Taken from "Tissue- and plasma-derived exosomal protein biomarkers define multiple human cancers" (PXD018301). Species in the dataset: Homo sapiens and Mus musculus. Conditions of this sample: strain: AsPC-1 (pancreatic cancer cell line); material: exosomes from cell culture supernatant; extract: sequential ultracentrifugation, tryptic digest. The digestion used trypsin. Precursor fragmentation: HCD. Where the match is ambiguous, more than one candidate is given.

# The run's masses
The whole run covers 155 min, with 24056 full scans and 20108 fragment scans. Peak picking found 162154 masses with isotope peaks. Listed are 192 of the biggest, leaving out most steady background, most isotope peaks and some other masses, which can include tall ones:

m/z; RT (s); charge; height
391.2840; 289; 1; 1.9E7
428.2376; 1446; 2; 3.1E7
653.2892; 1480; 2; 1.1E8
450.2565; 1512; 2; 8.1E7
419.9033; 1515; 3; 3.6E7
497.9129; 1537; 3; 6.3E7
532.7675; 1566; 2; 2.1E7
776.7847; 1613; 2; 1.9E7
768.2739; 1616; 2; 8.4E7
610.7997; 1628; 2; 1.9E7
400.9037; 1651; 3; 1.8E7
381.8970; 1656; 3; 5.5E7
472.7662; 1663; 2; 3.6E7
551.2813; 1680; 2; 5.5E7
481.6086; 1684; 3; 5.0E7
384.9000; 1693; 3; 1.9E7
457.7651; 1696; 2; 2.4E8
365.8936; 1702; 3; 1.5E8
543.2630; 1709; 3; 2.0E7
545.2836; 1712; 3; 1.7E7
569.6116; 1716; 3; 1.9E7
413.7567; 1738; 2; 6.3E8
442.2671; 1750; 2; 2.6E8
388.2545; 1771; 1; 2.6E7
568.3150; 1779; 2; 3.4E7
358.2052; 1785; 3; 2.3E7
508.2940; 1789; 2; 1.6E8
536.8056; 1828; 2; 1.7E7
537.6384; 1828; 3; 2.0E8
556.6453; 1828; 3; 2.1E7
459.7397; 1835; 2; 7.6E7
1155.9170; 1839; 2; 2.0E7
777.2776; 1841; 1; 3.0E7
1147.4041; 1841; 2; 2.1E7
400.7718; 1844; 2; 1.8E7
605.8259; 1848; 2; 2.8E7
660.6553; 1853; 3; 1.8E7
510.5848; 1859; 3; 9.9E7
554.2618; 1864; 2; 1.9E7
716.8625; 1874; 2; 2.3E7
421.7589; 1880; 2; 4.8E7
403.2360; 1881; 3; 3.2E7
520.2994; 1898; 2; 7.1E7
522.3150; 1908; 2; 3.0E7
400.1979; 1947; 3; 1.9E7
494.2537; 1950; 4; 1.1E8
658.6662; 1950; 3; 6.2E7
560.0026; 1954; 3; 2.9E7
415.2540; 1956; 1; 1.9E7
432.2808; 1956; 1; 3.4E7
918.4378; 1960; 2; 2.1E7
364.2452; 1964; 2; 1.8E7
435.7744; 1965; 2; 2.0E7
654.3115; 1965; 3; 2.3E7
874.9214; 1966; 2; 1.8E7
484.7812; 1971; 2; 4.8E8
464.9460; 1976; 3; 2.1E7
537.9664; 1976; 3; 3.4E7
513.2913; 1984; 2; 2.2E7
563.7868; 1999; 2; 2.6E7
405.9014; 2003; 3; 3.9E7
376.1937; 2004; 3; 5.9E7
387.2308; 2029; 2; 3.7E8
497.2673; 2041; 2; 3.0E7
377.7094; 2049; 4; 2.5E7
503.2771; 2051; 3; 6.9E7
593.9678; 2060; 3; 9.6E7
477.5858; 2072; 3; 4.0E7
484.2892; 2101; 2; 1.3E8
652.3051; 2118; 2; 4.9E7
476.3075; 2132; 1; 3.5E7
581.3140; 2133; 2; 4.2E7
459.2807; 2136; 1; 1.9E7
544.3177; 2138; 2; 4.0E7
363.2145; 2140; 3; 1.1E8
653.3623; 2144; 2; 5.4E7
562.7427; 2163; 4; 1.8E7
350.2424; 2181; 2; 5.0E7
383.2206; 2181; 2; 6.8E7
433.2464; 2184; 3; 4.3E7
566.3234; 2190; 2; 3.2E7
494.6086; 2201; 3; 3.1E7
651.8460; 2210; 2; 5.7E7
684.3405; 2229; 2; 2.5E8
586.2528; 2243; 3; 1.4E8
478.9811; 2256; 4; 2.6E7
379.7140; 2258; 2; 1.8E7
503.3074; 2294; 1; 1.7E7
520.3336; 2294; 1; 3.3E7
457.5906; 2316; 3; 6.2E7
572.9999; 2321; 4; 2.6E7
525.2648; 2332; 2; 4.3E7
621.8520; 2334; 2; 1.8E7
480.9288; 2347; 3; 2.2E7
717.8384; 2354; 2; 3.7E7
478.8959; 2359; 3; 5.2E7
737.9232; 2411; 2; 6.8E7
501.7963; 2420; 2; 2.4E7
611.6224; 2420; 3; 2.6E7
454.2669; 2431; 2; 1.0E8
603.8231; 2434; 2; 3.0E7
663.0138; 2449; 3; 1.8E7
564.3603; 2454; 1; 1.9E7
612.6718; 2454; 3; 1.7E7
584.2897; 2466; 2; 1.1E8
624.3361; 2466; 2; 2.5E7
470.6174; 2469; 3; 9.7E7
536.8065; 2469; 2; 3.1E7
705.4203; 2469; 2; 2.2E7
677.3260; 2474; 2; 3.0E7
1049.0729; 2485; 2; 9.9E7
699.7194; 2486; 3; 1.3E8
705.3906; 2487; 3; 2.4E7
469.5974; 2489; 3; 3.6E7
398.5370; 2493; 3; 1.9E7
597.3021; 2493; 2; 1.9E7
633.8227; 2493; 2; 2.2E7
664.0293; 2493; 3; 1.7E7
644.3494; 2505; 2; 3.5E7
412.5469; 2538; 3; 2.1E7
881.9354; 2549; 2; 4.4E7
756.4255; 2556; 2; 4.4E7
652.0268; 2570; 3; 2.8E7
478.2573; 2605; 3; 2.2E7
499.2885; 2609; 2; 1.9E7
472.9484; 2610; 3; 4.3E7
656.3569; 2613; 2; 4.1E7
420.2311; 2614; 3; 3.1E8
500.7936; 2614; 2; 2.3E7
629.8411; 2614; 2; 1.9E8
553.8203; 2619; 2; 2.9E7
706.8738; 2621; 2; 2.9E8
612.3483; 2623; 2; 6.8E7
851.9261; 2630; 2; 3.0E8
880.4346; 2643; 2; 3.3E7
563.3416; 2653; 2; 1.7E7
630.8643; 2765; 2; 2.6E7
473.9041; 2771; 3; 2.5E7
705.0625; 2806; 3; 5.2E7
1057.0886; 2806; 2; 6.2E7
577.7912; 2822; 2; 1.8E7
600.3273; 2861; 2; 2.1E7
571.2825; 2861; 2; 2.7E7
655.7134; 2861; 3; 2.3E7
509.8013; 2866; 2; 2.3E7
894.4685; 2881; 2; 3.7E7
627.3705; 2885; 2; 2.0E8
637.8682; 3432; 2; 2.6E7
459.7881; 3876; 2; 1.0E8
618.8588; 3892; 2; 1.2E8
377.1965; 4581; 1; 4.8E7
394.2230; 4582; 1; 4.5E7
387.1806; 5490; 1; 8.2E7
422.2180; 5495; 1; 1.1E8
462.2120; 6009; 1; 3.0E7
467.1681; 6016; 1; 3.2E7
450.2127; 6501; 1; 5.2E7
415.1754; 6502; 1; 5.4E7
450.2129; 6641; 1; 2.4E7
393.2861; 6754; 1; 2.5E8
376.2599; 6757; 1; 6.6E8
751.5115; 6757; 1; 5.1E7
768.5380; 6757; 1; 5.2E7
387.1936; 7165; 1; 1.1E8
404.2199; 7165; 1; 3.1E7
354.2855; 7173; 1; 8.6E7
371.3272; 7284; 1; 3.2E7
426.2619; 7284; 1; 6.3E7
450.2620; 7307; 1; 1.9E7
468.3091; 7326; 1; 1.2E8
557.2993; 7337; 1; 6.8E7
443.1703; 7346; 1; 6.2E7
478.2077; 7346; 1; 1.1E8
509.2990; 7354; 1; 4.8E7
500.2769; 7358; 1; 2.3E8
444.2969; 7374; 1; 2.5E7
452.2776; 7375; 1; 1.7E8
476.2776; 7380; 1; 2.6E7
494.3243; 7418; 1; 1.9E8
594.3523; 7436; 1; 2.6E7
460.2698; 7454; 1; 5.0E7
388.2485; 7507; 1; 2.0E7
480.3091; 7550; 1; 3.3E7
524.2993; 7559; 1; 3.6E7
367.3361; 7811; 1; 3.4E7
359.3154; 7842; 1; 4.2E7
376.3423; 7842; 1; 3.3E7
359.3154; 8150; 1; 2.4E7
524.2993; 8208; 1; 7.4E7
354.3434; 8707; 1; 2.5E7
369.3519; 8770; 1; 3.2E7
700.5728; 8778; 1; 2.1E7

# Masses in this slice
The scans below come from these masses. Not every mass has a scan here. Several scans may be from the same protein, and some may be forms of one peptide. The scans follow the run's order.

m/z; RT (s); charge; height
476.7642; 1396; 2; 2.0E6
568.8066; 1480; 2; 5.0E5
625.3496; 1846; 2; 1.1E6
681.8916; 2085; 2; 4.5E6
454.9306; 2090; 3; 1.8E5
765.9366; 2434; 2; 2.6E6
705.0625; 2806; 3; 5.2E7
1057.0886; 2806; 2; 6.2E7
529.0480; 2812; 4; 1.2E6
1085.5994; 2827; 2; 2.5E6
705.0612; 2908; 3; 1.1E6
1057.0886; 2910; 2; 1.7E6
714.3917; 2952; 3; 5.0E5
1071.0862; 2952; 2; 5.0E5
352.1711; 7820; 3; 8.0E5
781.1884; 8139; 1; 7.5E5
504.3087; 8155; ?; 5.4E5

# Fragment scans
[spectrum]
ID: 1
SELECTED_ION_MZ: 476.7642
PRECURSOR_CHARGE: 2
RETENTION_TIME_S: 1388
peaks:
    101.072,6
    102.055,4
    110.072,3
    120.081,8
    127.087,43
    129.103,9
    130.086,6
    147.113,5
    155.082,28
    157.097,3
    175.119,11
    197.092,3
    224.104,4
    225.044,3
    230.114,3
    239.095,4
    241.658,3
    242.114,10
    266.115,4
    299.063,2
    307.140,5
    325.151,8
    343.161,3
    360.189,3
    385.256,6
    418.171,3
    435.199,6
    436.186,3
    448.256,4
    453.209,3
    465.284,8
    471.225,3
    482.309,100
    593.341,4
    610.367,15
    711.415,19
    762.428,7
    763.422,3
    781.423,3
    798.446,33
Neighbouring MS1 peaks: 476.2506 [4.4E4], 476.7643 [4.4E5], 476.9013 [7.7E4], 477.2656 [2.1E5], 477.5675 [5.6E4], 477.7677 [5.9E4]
Potential peptides:
#1 GPSTQPPLR (very strong)
Protein: a variant or close relative of Gag-Pol polyprotein (Q1KYL9, Mus musculus)
Marked peaks:
- Imm-Q, 101.07
- a2, 127.09
- b2, 155.08
- y1, 175.12
- b3-H2O, 224.10
- internal-TQ, 230.11
- y4^2+, 241.66
- b3, 242.11
- b4-H2O, 325.15
- b4, 343.16
- y3, 385.26
- y8^2+, 448.26
- b5-H2O, 453.21
- y4-NH3, 465.28
- b5, 471.23
- y4, 482.31
- y5-NH3, 593.34
- y5, 610.37
- y6, 711.42
- y7-NH3, 781.42
- y7, 798.45

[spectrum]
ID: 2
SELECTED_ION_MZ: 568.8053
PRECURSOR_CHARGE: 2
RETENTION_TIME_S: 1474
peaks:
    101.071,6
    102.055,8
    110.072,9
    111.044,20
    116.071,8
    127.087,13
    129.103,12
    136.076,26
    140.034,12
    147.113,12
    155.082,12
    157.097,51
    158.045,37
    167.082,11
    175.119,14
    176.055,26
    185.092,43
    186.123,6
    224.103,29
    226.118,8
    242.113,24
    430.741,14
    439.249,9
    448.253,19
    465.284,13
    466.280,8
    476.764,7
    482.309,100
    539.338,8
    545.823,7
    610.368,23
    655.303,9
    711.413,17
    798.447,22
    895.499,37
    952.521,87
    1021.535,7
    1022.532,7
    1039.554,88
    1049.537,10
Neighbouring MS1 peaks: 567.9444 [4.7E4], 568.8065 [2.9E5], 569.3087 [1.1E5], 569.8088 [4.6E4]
Against scan 1, the neutral mass is about 184.08 Da heavier. Recurring here: that scan's y1, y4, y5, y6, y7 and y8^2+. Moved by the same mass: scan 1's b5 to 655.30 (b7 here).
Potential peptides:
#1 PSGPSTQPPLR (very strong)
Protein: a variant or close relative of Gag-Pol polyprotein (Q1KYL9, Mus musculus)
Marked peaks:
- Imm-Q, 101.07
- internal-GP-CO, 127.09
- internal-GP, 155.08
- a2, 157.10
- b2-H2O, 167.08
- y1, 175.12
- b2, 185.09
- b3-H2O, 224.10
- internal-QP, 226.12
- b3, 242.11
- y8-H2O^2+, 439.25
- y8^2+, 448.25
- y4-NH3, 465.28
- y9^2+, 476.76
- y4, 482.31
- y5, 610.37
- b7, 655.30
- y6, 711.41
- y7, 798.45
- y8, 895.50
- y9, 952.52
- y10-H2O, 1021.54
- y10-NH3, 1022.53
- y10, 1039.55

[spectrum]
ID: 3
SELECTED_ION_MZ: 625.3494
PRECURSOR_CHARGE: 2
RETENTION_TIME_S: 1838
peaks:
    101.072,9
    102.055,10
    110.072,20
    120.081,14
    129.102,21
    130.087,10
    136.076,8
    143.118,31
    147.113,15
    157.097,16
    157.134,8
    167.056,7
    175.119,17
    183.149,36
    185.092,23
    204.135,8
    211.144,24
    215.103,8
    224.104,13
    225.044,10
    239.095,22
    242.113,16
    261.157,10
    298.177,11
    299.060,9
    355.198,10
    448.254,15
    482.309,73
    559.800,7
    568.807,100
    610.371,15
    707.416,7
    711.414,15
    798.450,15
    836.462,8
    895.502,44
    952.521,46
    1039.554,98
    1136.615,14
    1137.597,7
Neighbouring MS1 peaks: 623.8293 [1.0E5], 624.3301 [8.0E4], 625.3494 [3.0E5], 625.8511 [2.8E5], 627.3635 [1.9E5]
Relative to scan 2, the neutral mass is about 113.09 Da heavier. The peaks in common include scan 2's y4, y5, y6, y7, y8, y8^2+, y9 and y10. Moved by the same mass: scan 2's b2 to 298.18 (b3 here), b3 to 355.20 (b4 here).
Potential peptides:
#1 LPSGPSTQPPLR (very strong)
Protein: a variant or close relative of Gag-Pol polyprotein (Q1KYL9, Mus musculus)
Marked peaks:
- Imm-Q, 101.07
- internal-PS-CO, 157.10
- y1, 175.12
- a2, 183.15
- internal-PS, 185.09
- b2, 211.14
- internal-PSG-H2O, 224.10
- internal-PSG, 242.11
- b3, 298.18
- b4, 355.20
- y8^2+, 448.25
- y4, 482.31
- y11-H2O^2+, 559.80
- y11^2+, 568.81
- y5, 610.37
- y6, 711.41
- y7, 798.45
- y8, 895.50
- y9, 952.52
- y10, 1039.55
- y11, 1136.62

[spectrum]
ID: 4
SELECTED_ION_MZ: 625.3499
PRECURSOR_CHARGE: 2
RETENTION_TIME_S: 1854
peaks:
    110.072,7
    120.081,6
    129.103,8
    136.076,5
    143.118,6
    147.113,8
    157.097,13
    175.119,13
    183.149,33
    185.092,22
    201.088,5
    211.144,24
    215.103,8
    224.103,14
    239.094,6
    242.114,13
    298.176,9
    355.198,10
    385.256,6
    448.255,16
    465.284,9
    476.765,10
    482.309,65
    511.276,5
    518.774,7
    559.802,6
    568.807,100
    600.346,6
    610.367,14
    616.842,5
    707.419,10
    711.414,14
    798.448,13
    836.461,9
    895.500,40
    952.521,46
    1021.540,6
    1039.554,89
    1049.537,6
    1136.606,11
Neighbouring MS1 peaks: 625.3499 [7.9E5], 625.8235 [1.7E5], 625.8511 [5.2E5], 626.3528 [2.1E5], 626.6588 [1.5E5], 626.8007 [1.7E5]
Same precursor as scan 3 and at about the same time. The peaks in common include that scan's y6, y7, y8, y8^2+, y9, y10, y11 and y11^2+.
Potential peptides:
#1 LPSGPSTQPPLR (very strong)
Protein: a variant or close relative of Gag-Pol polyprotein (Q1KYL9, Mus musculus)
Marked peaks:
- internal-PS-CO, 157.10
- y1, 175.12
- a2, 183.15
- internal-PS, 185.09
- b2, 211.14
- internal-PSG-H2O, 224.10
- internal-PSG, 242.11
- b3, 298.18
- b4, 355.20
- y3, 385.26
- y8^2+, 448.26
- y4-NH3, 465.28
- y9^2+, 476.77
- y4, 482.31
- y10-H2O^2+, 511.28
- y11-H2O^2+, 559.80
- y11^2+, 568.81
- y5, 610.37
- parent-NH3^2+, 616.84
- y6, 711.41
- y7, 798.45
- y8, 895.50
- y9, 952.52
- y10-H2O, 1021.54
- y10, 1039.55
- y11, 1136.61

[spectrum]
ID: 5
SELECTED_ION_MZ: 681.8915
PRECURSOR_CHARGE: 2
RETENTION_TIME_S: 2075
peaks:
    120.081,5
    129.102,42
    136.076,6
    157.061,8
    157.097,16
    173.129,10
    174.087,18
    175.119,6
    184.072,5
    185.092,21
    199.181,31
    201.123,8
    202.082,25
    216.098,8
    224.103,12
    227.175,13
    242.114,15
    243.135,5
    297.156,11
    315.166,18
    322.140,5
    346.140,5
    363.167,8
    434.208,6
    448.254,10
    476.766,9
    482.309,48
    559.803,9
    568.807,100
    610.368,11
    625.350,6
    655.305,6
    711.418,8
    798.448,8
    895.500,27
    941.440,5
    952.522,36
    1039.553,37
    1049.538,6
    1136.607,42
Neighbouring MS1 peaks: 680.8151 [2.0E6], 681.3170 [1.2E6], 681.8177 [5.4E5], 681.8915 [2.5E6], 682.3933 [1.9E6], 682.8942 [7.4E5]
Compared with scan 4, this peptide measures about 113.08 Da heavier. Recurring here: that scan's y7, y8, y8^2+, y9, y9^2+, y10, y11 and y11^2+.
Potential peptides:
#1 ILPSGPSTQPPLR (very strong)
Protein: a variant or close relative of Gag-Pol polyprotein (Q1KYL9, Mus musculus)
Marked peaks:
- internal-PS-CO, 157.10
- y1, 175.12
- internal-PS, 185.09
- a2, 199.18
- internal-PSG-H2O, 224.10
- b2, 227.18
- internal-PSG, 242.11
- y8^2+, 448.25
- y9^2+, 476.77
- y4, 482.31
- y11-H2O^2+, 559.80
- y11^2+, 568.81
- y5, 610.37
- y12^2+, 625.35
- y6, 711.42
- y7, 798.45
- y8, 895.50
- y9, 952.52
- y10, 1039.55
- y11, 1136.61

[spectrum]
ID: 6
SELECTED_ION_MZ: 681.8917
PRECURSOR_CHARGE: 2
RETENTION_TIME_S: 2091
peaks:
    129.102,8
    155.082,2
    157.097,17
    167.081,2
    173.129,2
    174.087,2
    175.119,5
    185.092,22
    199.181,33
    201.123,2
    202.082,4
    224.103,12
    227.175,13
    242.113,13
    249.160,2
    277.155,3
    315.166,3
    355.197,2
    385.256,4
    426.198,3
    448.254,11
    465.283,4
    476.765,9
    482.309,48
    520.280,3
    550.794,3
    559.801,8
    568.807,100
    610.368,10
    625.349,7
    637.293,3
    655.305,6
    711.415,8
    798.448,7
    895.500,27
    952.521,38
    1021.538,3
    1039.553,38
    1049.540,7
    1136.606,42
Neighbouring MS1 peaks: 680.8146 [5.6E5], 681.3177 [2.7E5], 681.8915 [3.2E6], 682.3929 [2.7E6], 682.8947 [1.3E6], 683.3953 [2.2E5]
The same precursor as scan 5 and at about the same time. Shared peaks include scan 5's y8, y8^2+, y9, y9^2+, y10, y11, y11^2+ and y12^2+.
Potential peptides:
#1 ILPSGPSTQPPLR (very strong)
Protein: a variant or close relative of Gag-Pol polyprotein (Q1KYL9, Mus musculus)
Marked peaks:
- internal-GP, 155.08
- internal-PS-CO, 157.10
- internal-PS-H2O, 167.08
- y1, 175.12
- internal-PS, 185.09
- a2, 199.18
- internal-PSG-H2O, 224.10
- b2, 227.18
- internal-PSG, 242.11
- internal-LPSG, 355.20
- y3, 385.26
- internal-PSGPS, 426.20
- y8^2+, 448.25
- y4-NH3, 465.28
- y9^2+, 476.77
- y4, 482.31
- y10^2+, 520.28
- y11-H2O^2+, 559.80
- y11^2+, 568.81
- y5, 610.37
- y12^2+, 625.35
- y6, 711.42
- y7, 798.45
- y8, 895.50
- y9, 952.52
- y10-H2O, 1021.54
- y10, 1039.55
- y11, 1136.61

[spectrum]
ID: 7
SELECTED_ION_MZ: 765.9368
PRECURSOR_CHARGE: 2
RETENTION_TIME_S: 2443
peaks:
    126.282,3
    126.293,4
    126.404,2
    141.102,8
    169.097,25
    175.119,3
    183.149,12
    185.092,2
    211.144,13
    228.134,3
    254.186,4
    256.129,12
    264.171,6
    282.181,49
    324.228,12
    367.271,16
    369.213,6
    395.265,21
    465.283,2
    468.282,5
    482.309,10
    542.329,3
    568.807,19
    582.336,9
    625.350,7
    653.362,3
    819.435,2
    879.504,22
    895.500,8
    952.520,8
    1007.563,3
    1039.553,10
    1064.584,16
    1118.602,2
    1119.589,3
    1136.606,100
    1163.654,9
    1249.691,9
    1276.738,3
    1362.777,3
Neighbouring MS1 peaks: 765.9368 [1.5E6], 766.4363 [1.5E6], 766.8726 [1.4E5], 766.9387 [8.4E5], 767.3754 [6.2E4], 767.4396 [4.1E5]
Compared with scan 6, the neutral mass is about 168.09 Da heavier. Recurring here: that scan's y1, y4, y8, y9, y10, y11, y11^2+ and y12^2+. Moved by the same mass: scan 6's b2 to 395.27 (b4 here).
Potential peptides:
#1 APILPSGPSTQPPLR (very strong)
Protein: a variant or close relative of Gag-Pol polyprotein (Q1KYL9, Mus musculus)
Marked peaks:
- a2, 141.10
- b2, 169.10
- y1, 175.12
- internal-PI-CO, 183.15
- internal-PS, 185.09
- internal-PI, 211.14
- a3, 254.19
- b3-H2O, 264.17
- b3, 282.18
- internal-PIL, 324.23
- a4, 367.27
- b4, 395.27
- y4-NH3, 465.28
- y4, 482.31
- y11^2+, 568.81
- y12^2+, 625.35
- y8, 895.50
- y9, 952.52
- y10, 1039.55
- y11-H2O, 1118.60
- y11-NH3, 1119.59
- y11, 1136.61
- y12, 1249.69
- y13, 1362.78

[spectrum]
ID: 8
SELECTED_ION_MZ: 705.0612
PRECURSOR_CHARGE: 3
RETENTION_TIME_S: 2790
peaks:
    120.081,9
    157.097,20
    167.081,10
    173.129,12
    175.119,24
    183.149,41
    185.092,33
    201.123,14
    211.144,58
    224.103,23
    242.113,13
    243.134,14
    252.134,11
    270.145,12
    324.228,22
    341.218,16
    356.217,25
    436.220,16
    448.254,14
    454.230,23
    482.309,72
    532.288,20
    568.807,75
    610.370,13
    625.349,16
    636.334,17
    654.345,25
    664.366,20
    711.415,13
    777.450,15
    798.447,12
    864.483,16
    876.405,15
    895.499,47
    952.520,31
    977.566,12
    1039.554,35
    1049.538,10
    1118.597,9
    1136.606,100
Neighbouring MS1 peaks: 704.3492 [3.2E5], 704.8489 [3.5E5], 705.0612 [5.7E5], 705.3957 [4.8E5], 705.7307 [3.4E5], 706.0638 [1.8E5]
Relative to scan 7, this peptide measures about 582.30 Da heavier. Shared peaks include that scan's y1, y4, y8, y9, y10, y11, y11^2+ and y12^2+. Moved by the same mass: scan 7's b3 to 864.48 (b9 here), b4 to 977.57 (b10 here).
Potential peptides:
#1 LSPSPTAPILPSGPSTQPPLR (very strong)
Protein: a variant or close relative of Gag-Pol polyprotein (Q1KYL9, Mus musculus)
Marked peaks:
- internal-SP-CO, 157.10
- internal-SP-H2O, 167.08
- a2, 173.13
- y1, 175.12
- internal-PI-CO, 183.15
- internal-SP, 185.09
- b2, 201.12
- internal-PI, 211.14
- internal-PSG-H2O, 224.10
- internal-PSG, 242.11
- internal-PTA-H2O, 252.13
- internal-PTA, 270.15
- internal-PIL, 324.23
- y8^2+, 448.25
- internal-PSPTA, 454.23
- y4, 482.31
- y11^2+, 568.81
- y5, 610.37
- y12^2+, 625.35
- b7-H2O, 636.33
- b7, 654.35
- y6, 711.42
- y7, 798.45
- b9, 864.48
- y8, 895.50
- y9, 952.52
- b10, 977.57
- y10, 1039.55
- y11-H2O, 1118.60
- y11, 1136.61

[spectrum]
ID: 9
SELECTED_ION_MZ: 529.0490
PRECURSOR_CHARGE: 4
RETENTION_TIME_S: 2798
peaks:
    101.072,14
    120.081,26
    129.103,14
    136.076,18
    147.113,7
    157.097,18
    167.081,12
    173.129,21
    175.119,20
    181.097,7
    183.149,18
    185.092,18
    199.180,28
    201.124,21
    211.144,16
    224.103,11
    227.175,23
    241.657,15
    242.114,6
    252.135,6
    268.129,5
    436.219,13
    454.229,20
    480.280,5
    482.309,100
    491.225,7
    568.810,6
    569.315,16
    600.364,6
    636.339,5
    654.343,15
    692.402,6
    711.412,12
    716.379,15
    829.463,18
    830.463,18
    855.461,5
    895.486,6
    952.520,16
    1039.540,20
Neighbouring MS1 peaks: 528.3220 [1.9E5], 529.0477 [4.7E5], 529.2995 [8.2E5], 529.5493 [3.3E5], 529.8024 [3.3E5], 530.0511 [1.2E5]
The same neutral mass as scan 8, in a different charge state and at about the same time. Shared peaks include scan 8's b7, y1, y4, y6, y8, y9, y10 and y11^2+.
Potential peptides:
#1 LSPSPTAPILPSGPSTQPPLR (strong)
Protein: a variant or close relative of Gag-Pol polyprotein (Q1KYL9, Mus musculus)
Marked peaks:
- Imm-Q, 101.07
- internal-SP-CO, 157.10
- internal-SP-H2O, 167.08
- a2, 173.13
- y1, 175.12
- internal-PI-CO, 183.15
- internal-SP, 185.09
- internal-IL-CO, 199.18
- b2, 201.12
- internal-PI, 211.14
- internal-PSG-H2O, 224.10
- internal-IL, 227.18
- y4^2+, 241.66
- internal-PSG, 242.11
- internal-PSPTA, 454.23
- internal-PTAPI, 480.28
- y4, 482.31
- y11^2+, 568.81
- b7-H2O, 636.34
- b7, 654.34
- y6, 711.41
- y8, 895.49
- y9, 952.52
- y10, 1039.54

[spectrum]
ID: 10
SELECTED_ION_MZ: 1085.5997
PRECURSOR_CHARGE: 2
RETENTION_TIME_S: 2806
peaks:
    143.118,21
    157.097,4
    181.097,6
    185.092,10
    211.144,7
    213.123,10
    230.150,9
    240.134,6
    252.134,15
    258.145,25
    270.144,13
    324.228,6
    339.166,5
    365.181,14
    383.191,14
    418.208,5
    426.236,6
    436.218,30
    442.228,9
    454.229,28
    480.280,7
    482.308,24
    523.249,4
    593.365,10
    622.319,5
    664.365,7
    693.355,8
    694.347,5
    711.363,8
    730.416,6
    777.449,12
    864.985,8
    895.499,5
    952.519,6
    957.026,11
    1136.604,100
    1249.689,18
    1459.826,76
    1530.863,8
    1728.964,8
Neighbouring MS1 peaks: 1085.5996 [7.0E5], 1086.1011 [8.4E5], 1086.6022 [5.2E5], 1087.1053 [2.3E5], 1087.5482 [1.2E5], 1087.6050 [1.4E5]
Potential peptides:
#1 [+57.0215]-LSPSPTAPILPSGPSTQPPLR (very weak)
Protein: a variant or close relative of Gag-Pol polyprotein (Q1KYL9, Mus musculus), if the peptide is right
Marked peaks:
- a1, 143.12
- internal-SP-CO, 157.10
- internal-SP, 185.09
- internal-PI, 211.14
- a2, 230.15
- b2-H2O, 240.13
- internal-PTA-H2O, 252.13
- b2, 258.15
- internal-PTA, 270.14
- internal-PIL, 324.23
- internal-PSGP, 339.17
- internal-PSPT, 383.19
- b4, 442.23
- internal-PSPTA, 454.23
- internal-PTAPI, 480.28
- y4, 482.31
- internal-PTAPIL, 593.37
- b6-H2O, 622.32
- b7-H2O, 693.36
- b7, 711.36
- y14^2+, 730.42
- y17^2+, 864.99
- y8, 895.50
- y9, 952.52
- y19^2+, 957.03
- y11, 1136.60
- y12, 1249.69
- y14, 1459.83
- y15, 1530.86
- y17, 1728.96

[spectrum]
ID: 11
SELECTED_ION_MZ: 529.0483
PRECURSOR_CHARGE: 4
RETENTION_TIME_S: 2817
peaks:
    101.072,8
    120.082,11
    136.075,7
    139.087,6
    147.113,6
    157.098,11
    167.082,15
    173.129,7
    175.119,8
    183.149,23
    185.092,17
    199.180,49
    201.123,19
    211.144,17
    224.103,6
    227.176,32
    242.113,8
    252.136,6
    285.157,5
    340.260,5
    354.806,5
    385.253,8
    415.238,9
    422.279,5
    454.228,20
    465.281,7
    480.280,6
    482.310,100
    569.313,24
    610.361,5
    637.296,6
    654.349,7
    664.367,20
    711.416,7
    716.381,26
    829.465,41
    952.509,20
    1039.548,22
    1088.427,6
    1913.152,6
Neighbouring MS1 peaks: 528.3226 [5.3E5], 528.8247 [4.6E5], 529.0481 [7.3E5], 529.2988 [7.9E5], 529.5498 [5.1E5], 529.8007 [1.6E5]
The same neutral mass as scan 8, in a different charge state and at about the same time. Recurring here: scan 8's b2, b7, y1, y4, y5, y6, y9 and y10.
Potential peptides:
#1 LSPSPTAPILPSGPSTQPPLR (strong)
Protein: a variant or close relative of Gag-Pol polyprotein (Q1KYL9, Mus musculus)
Marked peaks:
- Imm-Q, 101.07
- a2, 173.13
- y1, 175.12
- b2, 201.12
- internal-PSG-H2O, 224.10
- internal-PSG, 242.11
- y3, 385.25
- internal-PSPTA, 454.23
- y4-NH3, 465.28
- internal-PTAPI, 480.28
- y4, 482.31
- y5, 610.36
- b7, 654.35
- y6, 711.42
- y9, 952.51
- y10, 1039.55

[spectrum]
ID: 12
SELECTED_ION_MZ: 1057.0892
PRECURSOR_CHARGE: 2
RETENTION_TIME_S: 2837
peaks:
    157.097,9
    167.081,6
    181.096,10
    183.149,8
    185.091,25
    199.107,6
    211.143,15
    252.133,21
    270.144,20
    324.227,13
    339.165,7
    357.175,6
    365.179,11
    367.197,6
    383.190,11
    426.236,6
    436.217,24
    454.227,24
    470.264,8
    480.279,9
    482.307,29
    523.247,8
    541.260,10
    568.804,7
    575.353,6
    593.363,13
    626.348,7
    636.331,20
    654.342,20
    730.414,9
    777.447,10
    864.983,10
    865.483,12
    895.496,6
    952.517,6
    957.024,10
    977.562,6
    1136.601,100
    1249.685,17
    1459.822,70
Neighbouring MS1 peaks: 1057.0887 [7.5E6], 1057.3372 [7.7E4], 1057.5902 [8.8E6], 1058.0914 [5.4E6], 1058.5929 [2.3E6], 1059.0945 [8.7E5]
Same neutral mass as scan 11, in a different charge state and at about the same time. The peaks in common include that scan's b7, y4 and y9.
Potential peptides:
#1 LSPSPTAPILPSGPSTQPPLR (strong)
Protein: a variant or close relative of Gag-Pol polyprotein (Q1KYL9, Mus musculus)
Marked peaks:
- internal-SP-CO, 157.10
- internal-SP-H2O, 167.08
- internal-PT-H2O, 181.10
- internal-PI-CO, 183.15
- internal-SP, 185.09
- internal-PT, 199.11
- internal-PI, 211.14
- internal-PTA-H2O, 252.13
- internal-PTA, 270.14
- internal-PIL, 324.23
- internal-PSGP, 339.17
- internal-SPTA, 357.18
- b4-H2O, 367.20
- internal-PSPT, 383.19
- internal-PSPTA, 454.23
- internal-PTAPI, 480.28
- y4, 482.31
- y11^2+, 568.80
- internal-PTAPIL, 593.36
- a7, 626.35
- b7-H2O, 636.33
- b7, 654.34
- y14^2+, 730.41
- y17^2+, 864.98
- y17^2+ 13C, 865.48
- y8, 895.50
- y9, 952.52
- y19^2+, 957.02
- b10, 977.56
- y11, 1136.60
- y12, 1249.69
- y14, 1459.82

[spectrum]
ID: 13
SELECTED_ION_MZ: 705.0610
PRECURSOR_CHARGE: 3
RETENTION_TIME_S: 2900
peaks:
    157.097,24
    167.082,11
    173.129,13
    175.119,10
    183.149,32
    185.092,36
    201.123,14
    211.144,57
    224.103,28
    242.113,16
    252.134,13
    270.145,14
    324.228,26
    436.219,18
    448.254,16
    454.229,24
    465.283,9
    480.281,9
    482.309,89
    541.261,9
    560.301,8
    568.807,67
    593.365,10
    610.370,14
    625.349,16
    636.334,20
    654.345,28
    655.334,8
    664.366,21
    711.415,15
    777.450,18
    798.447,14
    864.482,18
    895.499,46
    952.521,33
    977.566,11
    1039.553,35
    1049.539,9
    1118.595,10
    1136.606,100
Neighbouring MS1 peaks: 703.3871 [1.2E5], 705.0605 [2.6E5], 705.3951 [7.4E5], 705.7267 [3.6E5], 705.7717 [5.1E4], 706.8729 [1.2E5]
The same precursor as scan 8, but 2 min later. Shared peaks include that scan's y7, y8, y8^2+, y9, y10, y11, y11^2+ and y12^2+.
Potential peptides:
#1 LSPSPTAPILPSGPSTQPPLR (very strong)
Protein: a variant or close relative of Gag-Pol polyprotein (Q1KYL9, Mus musculus)
Marked peaks:
- internal-SP-CO, 157.10
- internal-SP-H2O, 167.08
- a2, 173.13
- y1, 175.12
- internal-PI-CO, 183.15
- internal-SP, 185.09
- b2, 201.12
- internal-PI, 211.14
- internal-PSG-H2O, 224.10
- internal-PSG, 242.11
- internal-PTA-H2O, 252.13
- internal-PTA, 270.15
- internal-PIL, 324.23
- y8^2+, 448.25
- internal-PSPTA, 454.23
- y4-NH3, 465.28
- internal-PTAPI, 480.28
- y4, 482.31
- y11^2+, 568.81
- internal-PTAPIL, 593.37
- y5, 610.37
- y12^2+, 625.35
- b7-H2O, 636.33
- b7, 654.35
- y6, 711.42
- y7, 798.45
- b9, 864.48
- y8, 895.50
- y9, 952.52
- b10, 977.57
- y10, 1039.55
- y11-H2O, 1118.60
- y11, 1136.61

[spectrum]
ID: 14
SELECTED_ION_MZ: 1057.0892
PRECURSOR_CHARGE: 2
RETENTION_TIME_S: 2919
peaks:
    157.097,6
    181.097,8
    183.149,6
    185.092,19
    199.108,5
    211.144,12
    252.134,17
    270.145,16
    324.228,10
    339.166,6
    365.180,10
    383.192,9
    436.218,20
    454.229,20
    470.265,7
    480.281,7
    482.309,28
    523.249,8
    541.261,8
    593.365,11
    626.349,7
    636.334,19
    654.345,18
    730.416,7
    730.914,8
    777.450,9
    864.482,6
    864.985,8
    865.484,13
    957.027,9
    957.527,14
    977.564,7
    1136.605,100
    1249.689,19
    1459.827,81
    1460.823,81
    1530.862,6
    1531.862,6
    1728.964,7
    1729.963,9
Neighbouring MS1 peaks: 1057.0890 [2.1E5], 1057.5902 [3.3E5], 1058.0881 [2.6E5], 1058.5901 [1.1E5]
Same precursor as scan 12. Recurring here: that scan's b10, y4, y11, y12, y14, y14^2+, y17^2+ and y19^2+.
Potential peptides:
#1 LSPSPTAPILPSGPSTQPPLR (strong)
Protein: a variant or close relative of Gag-Pol polyprotein (Q1KYL9, Mus musculus)
Marked peaks:
- internal-SP-CO, 157.10
- internal-PT-H2O, 181.10
- internal-PI-CO, 183.15
- internal-SP, 185.09
- internal-PT, 199.11
- internal-PI, 211.14
- internal-PTA-H2O, 252.13
- internal-PTA, 270.15
- internal-PIL, 324.23
- internal-PSGP, 339.17
- internal-PSPT, 383.19
- internal-PSPTA, 454.23
- internal-PTAPI, 480.28
- y4, 482.31
- internal-PTAPIL, 593.37
- a7, 626.35
- b7-H2O, 636.33
- b7, 654.35
- y14^2+, 730.42
- y14^2+ 13C, 730.91
- b9, 864.48
- y17^2+, 864.99
- y17^2+ 13C, 865.48
- y19^2+, 957.03
- y19^2+ 13C, 957.53
- b10, 977.56
- y11, 1136.61
- y12, 1249.69
- y14, 1459.83
- y14 13C, 1460.82
- y15, 1530.86
- y15 13C, 1531.86
- y17, 1728.96
- y17 13C, 1729.96

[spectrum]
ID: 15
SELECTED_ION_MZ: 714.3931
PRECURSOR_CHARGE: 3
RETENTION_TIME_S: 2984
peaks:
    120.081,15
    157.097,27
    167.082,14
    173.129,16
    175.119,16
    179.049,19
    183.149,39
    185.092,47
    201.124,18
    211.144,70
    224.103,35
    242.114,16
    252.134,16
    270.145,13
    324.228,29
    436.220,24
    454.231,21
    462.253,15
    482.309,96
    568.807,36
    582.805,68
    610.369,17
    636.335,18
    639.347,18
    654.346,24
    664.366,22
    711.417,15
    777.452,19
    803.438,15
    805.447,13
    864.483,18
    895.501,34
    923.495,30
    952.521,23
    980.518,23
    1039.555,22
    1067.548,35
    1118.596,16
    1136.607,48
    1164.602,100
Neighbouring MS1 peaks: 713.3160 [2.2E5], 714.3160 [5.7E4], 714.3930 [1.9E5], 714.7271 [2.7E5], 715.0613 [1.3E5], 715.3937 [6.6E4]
Relative to scan 9, this peptide measures about 27.99 Da heavier. The peaks in common include that scan's b2, b7, y1, y4 and y6. Moved by the same mass, divided by the ion's charge: that scan's y8 to 923.50, y9 to 980.52, y10 to 1067.55, y11^2+ to 582.81.
Potential peptides:
#1 LSPSPTAPILPSGPS[+27.9949]TQPPLR (moderate)
#2 LSPSPTAPILPS[+27.9949]GPSTQPPLR (very weak)
Protein: a variant or close relative of Gag-Pol polyprotein (Q1KYL9, Mus musculus)
Marked peaks under the best match:
- internal-SP-CO, 157.10
- internal-SP-H2O, 167.08
- a2, 173.13
- y1, 175.12
- internal-PI-CO, 183.15
- internal-SP, 185.09
- b2, 201.12
- internal-PI, 211.14
- internal-PSG-H2O, 224.10
- internal-PSG, 242.11
- internal-PTA-H2O, 252.13
- internal-PTA, 270.15
- internal-PIL, 324.23
- internal-PSPTA, 454.23
- y8^2+, 462.25
- y4, 482.31
- y11^2+, 582.81
- y5, 610.37
- b7-H2O, 636.34
- y12^2+, 639.35
- b7, 654.35
- y6, 711.42
- b9, 864.48
- y8, 923.50
- y9, 980.52
- y10, 1067.55
- y11, 1164.60

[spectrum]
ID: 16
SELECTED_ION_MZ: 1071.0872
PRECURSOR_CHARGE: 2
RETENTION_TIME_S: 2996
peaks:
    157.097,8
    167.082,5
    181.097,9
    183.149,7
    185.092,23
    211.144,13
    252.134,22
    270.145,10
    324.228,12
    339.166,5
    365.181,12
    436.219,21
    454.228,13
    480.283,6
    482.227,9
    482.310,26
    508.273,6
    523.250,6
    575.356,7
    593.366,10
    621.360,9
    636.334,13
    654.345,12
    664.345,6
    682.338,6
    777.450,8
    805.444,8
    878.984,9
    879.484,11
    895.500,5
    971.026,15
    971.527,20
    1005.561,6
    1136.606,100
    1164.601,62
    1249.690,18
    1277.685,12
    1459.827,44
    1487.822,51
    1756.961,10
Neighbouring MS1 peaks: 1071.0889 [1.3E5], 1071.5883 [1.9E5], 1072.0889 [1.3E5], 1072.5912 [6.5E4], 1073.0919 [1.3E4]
Potential peptides: none found

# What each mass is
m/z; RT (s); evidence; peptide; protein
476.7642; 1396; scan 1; GPSTQPPLR; a variant or close relative of Gag-Pol polyprotein (Q1KYL9)
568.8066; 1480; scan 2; PSGPSTQPPLR; a variant or close relative of Gag-Pol polyprotein (Q1KYL9)
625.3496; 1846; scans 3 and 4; LPSGPSTQPPLR; a variant or close relative of Gag-Pol polyprotein (Q1KYL9)
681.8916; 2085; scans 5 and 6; ILPSGPSTQPPLR; a variant or close relative of Gag-Pol polyprotein (Q1KYL9)
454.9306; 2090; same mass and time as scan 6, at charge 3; ILPSGPSTQPPLR; a variant or close relative of Gag-Pol polyprotein (Q1KYL9)
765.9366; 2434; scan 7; APILPSGPSTQPPLR; a variant or close relative of Gag-Pol polyprotein (Q1KYL9)
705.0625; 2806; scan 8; LSPSPTAPILPSGPSTQPPLR; a variant or close relative of Gag-Pol polyprotein (Q1KYL9)
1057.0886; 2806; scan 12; LSPSPTAPILPSGPSTQPPLR; a variant or close relative of Gag-Pol polyprotein (Q1KYL9)
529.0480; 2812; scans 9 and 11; LSPSPTAPILPSGPSTQPPLR; a variant or close relative of Gag-Pol polyprotein (Q1KYL9)
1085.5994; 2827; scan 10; [+57.0215]-LSPSPTAPILPSGPSTQPPLR (only a guess); a variant or close relative of Gag-Pol polyprotein (Q1KYL9), if the peptide is right
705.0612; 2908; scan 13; LSPSPTAPILPSGPSTQPPLR; a variant or close relative of Gag-Pol polyprotein (Q1KYL9)
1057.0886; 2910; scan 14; LSPSPTAPILPSGPSTQPPLR; a variant or close relative of Gag-Pol polyprotein (Q1KYL9)
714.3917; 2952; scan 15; LSPSPTAPILPSGPS[+27.9949]TQPPLR (site uncertain); a variant or close relative of Gag-Pol polyprotein (Q1KYL9)
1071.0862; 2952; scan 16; unknown; -
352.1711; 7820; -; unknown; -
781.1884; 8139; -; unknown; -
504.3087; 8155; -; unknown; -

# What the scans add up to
- Scans 1, 2, 3, 4, 5, 6, 7, 8, 9, 11, 12, 13, 14 and 15: 6 peptides of Gag-Pol polyprotein (Q1KYL9, Mus musculus) or of its close relatives. Scan 10 may belong here too.